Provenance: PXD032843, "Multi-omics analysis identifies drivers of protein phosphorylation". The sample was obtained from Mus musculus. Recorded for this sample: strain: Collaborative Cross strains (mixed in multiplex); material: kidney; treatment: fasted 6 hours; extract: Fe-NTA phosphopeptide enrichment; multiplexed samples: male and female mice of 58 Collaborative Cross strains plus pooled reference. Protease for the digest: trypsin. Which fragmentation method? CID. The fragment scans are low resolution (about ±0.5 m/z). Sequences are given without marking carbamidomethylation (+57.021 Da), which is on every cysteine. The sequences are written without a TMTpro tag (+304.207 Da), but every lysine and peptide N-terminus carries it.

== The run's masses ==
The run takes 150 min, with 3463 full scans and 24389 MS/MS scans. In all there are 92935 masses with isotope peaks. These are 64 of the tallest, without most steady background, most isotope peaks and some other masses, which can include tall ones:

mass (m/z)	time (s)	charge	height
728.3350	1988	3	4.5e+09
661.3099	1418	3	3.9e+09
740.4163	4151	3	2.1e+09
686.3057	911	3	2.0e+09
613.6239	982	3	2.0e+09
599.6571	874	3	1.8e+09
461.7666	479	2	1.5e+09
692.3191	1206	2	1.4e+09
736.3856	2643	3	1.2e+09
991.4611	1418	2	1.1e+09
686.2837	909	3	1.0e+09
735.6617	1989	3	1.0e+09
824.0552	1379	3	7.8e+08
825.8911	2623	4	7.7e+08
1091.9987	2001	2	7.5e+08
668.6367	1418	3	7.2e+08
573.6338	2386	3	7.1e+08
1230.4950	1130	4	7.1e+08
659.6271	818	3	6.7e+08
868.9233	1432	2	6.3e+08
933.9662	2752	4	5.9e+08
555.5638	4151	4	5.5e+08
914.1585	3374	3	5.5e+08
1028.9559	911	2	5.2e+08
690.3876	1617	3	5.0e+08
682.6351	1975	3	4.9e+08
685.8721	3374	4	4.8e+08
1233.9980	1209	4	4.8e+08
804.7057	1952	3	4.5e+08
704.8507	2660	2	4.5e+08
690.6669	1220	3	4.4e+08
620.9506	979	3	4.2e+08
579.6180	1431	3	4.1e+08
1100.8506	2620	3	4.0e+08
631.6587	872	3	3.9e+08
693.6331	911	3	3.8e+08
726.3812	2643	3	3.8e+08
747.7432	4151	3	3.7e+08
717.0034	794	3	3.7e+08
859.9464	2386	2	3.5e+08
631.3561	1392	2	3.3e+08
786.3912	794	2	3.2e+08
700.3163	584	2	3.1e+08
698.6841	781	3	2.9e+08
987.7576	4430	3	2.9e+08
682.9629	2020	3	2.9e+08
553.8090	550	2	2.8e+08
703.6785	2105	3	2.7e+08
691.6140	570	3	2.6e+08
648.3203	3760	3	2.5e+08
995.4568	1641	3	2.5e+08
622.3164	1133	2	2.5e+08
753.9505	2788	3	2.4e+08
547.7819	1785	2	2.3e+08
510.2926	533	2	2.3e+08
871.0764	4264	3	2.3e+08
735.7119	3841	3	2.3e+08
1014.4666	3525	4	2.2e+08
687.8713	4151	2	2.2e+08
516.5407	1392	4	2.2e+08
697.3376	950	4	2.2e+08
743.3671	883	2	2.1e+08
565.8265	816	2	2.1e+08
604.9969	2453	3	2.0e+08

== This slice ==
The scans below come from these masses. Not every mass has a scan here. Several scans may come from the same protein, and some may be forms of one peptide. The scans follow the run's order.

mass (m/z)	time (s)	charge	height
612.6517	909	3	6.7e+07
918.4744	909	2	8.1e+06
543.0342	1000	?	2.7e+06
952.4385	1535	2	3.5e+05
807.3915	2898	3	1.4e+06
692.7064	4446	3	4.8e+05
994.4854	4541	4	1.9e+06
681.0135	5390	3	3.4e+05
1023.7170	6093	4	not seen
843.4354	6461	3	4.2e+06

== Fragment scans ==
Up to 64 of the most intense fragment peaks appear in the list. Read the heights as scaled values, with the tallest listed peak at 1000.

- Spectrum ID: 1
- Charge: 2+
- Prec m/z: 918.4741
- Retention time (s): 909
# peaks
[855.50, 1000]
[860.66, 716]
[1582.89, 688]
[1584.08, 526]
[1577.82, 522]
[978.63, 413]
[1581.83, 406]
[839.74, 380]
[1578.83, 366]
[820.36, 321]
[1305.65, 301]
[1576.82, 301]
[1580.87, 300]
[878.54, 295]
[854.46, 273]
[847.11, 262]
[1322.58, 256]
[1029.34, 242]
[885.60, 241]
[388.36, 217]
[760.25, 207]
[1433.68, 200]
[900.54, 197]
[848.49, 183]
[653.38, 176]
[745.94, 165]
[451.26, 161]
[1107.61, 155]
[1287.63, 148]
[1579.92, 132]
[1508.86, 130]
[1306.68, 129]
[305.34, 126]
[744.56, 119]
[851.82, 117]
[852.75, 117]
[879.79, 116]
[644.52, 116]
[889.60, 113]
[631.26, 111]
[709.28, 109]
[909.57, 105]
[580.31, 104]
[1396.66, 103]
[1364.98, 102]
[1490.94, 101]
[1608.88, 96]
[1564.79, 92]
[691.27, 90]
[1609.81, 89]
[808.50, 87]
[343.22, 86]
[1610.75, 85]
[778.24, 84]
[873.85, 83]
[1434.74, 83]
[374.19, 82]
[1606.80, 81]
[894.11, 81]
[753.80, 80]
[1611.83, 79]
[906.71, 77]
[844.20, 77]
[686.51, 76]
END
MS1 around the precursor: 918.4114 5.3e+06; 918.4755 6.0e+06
Top candidate: S[Phospho]QEELREEK (90%)
Source protein: Afadin (Afdn, Q9QZQ1)
Peak labels: 451.26 -> y1; 580.31 -> y2; 631.26 -> b3-H3PO4; 644.52 -> b8-H3PO4++; 709.28 -> y3; 760.25 -> b4-H3PO4; 848.49 -> y4-NH3; 909.57 -> parent-H2O++; 978.63 -> y5; 1107.61 -> y6; 1287.63 -> b8-H3PO4

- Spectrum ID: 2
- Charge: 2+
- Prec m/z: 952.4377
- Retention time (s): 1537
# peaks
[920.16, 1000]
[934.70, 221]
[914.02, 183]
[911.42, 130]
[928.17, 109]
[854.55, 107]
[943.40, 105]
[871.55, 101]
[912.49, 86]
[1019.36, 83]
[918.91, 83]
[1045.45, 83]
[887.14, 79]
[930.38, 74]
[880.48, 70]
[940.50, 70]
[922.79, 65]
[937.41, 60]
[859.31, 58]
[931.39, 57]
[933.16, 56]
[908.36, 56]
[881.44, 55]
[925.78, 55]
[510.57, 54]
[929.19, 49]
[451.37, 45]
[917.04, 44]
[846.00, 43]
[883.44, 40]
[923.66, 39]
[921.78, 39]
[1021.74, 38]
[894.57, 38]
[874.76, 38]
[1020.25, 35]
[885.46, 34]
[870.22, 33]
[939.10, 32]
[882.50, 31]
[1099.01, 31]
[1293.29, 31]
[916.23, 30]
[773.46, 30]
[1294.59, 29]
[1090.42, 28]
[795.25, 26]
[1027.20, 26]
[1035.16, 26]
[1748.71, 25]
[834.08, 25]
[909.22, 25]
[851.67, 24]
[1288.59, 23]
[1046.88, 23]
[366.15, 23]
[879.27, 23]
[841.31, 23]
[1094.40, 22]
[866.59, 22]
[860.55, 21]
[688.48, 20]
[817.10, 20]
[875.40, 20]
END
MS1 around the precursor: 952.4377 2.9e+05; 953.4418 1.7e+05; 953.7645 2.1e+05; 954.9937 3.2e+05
Top candidate: YM[Oxidation]EDST[Phospho]YYK (55%) / YM[Oxidation]EDS[Phospho]TYYK (25%)
Source protein: Focal adhesion kinase 1 (Ptk2, P34152)
Peak labels under the best match: 451.37 -> y1; 841.31 -> b4-H2O; 859.31 -> b4; 928.17 -> b5-H2O; 929.19 -> b5-H2O M+1; 940.50 -> y4-H2O; 943.40 -> parent-H2O++; 1045.45 -> y5

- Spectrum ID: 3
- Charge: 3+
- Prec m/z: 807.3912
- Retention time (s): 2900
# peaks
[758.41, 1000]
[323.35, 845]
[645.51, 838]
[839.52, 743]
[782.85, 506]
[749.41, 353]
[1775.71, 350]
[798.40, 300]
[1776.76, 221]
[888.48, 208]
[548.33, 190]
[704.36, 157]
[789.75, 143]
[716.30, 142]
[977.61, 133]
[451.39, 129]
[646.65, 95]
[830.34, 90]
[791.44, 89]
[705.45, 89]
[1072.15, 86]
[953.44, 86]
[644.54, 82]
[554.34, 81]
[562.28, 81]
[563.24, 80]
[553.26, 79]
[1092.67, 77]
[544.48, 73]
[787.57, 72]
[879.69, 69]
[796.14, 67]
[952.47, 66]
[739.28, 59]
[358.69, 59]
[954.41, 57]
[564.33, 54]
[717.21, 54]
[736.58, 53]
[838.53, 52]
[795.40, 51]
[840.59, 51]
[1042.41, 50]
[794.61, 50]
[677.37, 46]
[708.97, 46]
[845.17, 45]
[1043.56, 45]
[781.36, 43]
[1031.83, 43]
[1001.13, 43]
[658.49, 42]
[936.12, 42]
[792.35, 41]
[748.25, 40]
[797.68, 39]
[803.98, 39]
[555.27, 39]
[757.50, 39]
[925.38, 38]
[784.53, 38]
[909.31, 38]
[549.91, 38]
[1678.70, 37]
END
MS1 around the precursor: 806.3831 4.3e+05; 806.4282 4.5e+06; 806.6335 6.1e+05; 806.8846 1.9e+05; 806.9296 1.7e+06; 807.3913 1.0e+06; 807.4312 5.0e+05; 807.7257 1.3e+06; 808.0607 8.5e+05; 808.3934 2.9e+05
Top candidate: QATVSWDSGGS[Phospho]DEAPPK (55%) / QATVSWDS[Phospho]GGSDEAPPK (45%)
Source protein: Focal adhesion kinase 1 (Ptk2, P34152)
Peak labels under the best match: 323.35 -> y3++; 358.69 -> y4++; 451.39 -> y1; 548.33 -> y2; 645.51 -> y3; 646.65 -> y3 M+1; 704.36 -> b4; 705.45 -> b4 M+1; 716.30 -> y4; 717.21 -> y4 M+1; 739.28 -> b12-H3PO4++; 791.44 -> b5; 792.35 -> b5 M+1; 803.98 -> b13-H3PO4++; 839.52 -> b14-H3PO4++; 888.48 -> b14++; 977.61 -> b6; 1092.67 -> b7; 1775.71 -> b14; 1776.76 -> b14 M+1

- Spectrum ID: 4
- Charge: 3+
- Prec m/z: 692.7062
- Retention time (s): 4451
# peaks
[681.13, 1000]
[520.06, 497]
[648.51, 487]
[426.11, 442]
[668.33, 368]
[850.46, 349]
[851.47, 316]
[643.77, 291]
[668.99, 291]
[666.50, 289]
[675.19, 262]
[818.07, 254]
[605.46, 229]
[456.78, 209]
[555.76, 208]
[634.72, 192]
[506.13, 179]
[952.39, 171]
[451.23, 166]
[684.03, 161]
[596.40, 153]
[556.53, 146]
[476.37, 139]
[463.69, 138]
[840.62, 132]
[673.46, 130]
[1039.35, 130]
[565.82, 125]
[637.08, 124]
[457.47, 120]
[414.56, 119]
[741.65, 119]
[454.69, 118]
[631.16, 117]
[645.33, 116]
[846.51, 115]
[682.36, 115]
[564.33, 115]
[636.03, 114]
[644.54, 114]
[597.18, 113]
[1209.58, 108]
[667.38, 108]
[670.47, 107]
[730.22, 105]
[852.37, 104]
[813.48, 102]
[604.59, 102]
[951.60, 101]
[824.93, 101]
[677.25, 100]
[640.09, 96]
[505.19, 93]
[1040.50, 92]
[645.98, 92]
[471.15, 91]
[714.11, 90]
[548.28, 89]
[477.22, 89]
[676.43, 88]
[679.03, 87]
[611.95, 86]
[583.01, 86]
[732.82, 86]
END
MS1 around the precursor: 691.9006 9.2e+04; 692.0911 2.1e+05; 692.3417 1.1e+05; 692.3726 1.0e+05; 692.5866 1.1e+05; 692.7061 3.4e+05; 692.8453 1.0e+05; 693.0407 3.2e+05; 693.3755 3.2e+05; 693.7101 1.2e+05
Top candidate: IVSGS[Phospho]PISTPSPSPLPR (70%) / IVS[Phospho]GSPISTPSPSPLPR (10%) / IVSGSPIS[Phospho]TPSPSPLPR (5%)
Source protein: YEATS domain-containing protein 2 (Yeats2, Q3TUF7)
Peak labels under the best match: 426.11 -> y8++; 476.37 -> y9++; 520.06 -> y10++; 666.50 -> y6; 667.38 -> y6 M+1; 846.51 -> b14++; 850.46 -> y8; 951.60 -> y9 or b16++

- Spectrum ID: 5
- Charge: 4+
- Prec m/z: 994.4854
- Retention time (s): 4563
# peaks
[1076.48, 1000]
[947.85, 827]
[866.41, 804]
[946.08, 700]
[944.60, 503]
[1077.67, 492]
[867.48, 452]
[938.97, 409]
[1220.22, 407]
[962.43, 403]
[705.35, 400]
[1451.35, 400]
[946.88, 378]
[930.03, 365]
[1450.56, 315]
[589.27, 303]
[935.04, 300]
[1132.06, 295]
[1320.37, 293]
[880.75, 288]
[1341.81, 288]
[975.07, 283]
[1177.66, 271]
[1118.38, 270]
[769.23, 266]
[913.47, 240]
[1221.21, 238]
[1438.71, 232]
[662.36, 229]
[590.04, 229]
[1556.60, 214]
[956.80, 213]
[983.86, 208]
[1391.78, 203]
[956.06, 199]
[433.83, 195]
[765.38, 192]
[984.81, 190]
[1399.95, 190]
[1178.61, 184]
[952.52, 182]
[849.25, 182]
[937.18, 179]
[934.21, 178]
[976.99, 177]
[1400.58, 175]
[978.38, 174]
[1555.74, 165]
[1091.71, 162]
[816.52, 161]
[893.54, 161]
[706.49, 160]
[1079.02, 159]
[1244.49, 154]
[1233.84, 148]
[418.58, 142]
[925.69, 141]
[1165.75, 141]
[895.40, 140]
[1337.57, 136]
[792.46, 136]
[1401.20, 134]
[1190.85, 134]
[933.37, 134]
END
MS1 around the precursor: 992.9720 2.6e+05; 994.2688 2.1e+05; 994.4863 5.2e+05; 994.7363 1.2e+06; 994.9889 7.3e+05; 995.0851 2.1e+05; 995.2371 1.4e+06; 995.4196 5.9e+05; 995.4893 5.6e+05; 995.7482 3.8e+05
Top candidate: ITSVSTGNLCTEEQS[Phospho]PPPRPEAYPIPTQTYTR (80%)
Source protein: Afadin (Afdn, Q9QZQ1), if the peptide is right
Peak labels: 433.83 -> y7++; 589.27 -> b9++ or b3-NH3; 705.35 -> b4; 706.49 -> b4 M+1; 769.23 -> y6; 792.46 -> b5; 866.41 -> y7; 867.48 -> y7 M+1; 893.54 -> b6; 895.40 -> y15++; 962.43 -> y8-NH3; 1076.48 -> y9; 1077.67 -> y9 M+1; 1177.66 -> b9; 1178.61 -> b9 M+1; 1220.22 -> b19++; 1337.57 -> b10; 1399.95 -> y23++; 1401.20 -> b23-H3PO4++; 1438.71 -> b11; 1450.56 -> b23++; 1555.74 -> b25++

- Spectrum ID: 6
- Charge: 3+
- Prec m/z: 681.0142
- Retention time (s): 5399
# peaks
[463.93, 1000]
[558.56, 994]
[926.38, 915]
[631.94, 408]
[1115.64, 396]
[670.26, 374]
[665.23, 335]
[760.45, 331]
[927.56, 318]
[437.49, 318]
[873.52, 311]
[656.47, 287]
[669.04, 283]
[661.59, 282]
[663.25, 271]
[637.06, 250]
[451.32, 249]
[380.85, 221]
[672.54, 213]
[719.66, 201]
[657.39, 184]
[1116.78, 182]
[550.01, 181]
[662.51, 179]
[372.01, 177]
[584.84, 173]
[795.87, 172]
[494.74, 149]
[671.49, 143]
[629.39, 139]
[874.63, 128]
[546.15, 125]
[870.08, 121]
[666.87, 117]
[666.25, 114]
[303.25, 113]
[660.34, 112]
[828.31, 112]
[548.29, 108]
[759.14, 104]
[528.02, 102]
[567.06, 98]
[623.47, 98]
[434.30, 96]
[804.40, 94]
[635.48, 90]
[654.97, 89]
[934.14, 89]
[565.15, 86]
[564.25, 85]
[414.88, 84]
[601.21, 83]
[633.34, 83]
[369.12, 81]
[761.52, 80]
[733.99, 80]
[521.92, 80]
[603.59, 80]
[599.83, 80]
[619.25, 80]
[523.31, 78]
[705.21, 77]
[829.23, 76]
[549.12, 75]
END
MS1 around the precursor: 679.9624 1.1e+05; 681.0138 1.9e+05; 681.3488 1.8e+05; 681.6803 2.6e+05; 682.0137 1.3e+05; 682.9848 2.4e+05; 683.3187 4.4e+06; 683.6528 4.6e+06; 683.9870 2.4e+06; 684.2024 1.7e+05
Top candidate: GLATLLNQPS[Phospho]PMMQR (99%)
Source protein: Afadin (Afdn, Q9QZQ1)
Peak labels: 303.25 -> y2; 434.30 -> y3; 437.49 -> b6++; 463.93 -> y7++; 494.74 -> b7++; 528.02 -> y8++; 558.56 -> b8++; 565.15 -> y4; 584.84 -> y9++; 629.39 -> b4-H2O; 760.45 -> b5; 761.52 -> b5 M+1; 804.40 -> b12++; 828.31 -> y7-H3PO4; 870.08 -> b13++; 873.52 -> b6; 874.63 -> b6 M+1; 926.38 -> y7; 927.56 -> y7 M+1; 934.14 -> b14++; 1115.64 -> b8; 1116.78 -> b8 M+1

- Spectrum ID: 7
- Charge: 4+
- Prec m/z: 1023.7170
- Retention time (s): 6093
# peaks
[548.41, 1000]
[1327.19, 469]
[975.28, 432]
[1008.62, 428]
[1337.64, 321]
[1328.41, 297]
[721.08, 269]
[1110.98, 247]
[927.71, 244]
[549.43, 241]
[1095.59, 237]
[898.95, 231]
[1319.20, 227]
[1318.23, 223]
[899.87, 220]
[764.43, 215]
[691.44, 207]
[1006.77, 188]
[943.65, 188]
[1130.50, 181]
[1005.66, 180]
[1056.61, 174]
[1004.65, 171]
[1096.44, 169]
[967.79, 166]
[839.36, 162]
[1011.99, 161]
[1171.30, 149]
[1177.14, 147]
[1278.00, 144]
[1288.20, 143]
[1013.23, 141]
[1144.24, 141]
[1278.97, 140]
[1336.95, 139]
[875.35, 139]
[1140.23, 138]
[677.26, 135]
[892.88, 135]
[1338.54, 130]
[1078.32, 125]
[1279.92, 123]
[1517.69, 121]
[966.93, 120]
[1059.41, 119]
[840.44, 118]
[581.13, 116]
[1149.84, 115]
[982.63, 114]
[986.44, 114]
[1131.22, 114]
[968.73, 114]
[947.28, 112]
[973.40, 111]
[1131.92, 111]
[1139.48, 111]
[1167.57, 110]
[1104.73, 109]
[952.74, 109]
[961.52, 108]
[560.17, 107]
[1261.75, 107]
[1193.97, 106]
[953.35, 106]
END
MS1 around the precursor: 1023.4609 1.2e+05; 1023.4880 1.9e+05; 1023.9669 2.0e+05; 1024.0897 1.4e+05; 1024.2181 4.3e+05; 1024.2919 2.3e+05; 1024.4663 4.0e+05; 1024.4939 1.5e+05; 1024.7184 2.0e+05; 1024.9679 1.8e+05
Top candidate: SEGFELYNNSAQNGSPES[Phospho]PQMPWTEYSEPK (55%) / SEGFELYNNSAQNGS[Phospho]PESPQMPWTEYSEPK (30%) / SEGFELYNNS[Phospho]AQNGSPESPQMPWTEYSEPK (10%)
Source protein: Afadin (Afdn, Q9QZQ1)
Peak labels under the best match: 548.41 -> y2; 549.43 -> y2 M+1; 677.26 -> y3; 721.08 -> y9++; 764.43 -> y4; 927.71 -> y5; 982.63 -> y13++; 1056.61 -> y6; 1095.59 -> y15++; 1167.57 -> y17++

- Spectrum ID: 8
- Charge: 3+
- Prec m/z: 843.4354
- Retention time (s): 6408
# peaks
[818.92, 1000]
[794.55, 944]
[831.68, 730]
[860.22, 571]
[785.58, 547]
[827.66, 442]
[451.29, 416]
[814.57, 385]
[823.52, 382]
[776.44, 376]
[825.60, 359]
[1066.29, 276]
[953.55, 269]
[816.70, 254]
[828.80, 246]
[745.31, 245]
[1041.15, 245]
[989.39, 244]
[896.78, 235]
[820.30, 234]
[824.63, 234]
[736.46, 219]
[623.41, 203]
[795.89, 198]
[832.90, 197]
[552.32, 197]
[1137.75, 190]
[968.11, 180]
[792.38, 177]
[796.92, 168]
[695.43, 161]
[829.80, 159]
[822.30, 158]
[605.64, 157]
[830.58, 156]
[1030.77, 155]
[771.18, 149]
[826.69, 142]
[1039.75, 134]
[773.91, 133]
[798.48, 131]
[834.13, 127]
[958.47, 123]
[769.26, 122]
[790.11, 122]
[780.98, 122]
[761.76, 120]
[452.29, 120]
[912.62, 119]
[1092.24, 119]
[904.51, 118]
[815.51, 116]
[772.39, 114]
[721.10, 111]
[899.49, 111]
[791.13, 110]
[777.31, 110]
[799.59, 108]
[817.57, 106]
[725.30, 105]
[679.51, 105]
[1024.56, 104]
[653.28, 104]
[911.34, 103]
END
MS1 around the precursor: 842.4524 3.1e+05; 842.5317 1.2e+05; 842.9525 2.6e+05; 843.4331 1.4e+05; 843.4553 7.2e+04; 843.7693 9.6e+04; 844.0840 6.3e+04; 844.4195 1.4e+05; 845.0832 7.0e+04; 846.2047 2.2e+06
Top candidate: SPDPDAVADS[Phospho]GPLWLATK (55%) / S[Phospho]PDPDAVADSGPLWLATK (30%)
Source protein: Ubiquitin carboxyl-terminal hydrolase 19 (Usp19, A0A991ELD7)
Peak labels under the best match: 451.29 -> y1; 452.29 -> y1 M+1; 552.32 -> y2; 623.41 -> y3; 736.46 -> y4 or y10++; 798.48 -> b5-H2O; 904.51 -> b15-H3PO4++ or y5-H2O; 953.55 -> b15++; 1039.75 -> b17++

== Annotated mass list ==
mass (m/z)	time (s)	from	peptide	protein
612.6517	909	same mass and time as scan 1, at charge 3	S[Phospho]QEELREEK	Afdn
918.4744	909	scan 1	S[Phospho]QEELREEK	Afdn
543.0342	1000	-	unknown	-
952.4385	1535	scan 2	YM[Oxidation]EDST[Phospho]YYK (site uncertain)	Ptk2
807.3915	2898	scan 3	QATVSWDSGGS[Phospho]DEAPPK (site uncertain)	Ptk2
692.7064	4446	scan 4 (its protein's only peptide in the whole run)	IVSGS[Phospho]PISTPSPSPLPR (site uncertain)	Yeats2 (rests on one peptide)
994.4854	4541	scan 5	ITSVSTGNLCTEEQS[Phospho]PPPRPEAYPIPTQTYTR (uncertain)	Afdn, if the peptide is right
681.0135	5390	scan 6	GLATLLNQPS[Phospho]PMMQR	Afdn
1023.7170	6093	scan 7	SEGFELYNNSAQNGSPES[Phospho]PQMPWTEYSEPK (site uncertain)	Afdn
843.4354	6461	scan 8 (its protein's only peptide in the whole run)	SPDPDAVADS[Phospho]GPLWLATK (site uncertain)	Usp19 (rests on one peptide)

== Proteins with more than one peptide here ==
- Scans 1, 6 and 7: 3 peptides of Afadin (Afdn, Q9QZQ1). These scans cover residues 1098-1112, 1126-1155 and 1275-1283 of its 1820 residues. Scan 5 may belong here too.
- Scans 2 and 3: 2 peptides of Focal adhesion kinase 1 (Ptk2, P34152). These scans cover residues 570-578 and 698-714 of its 1052 residues.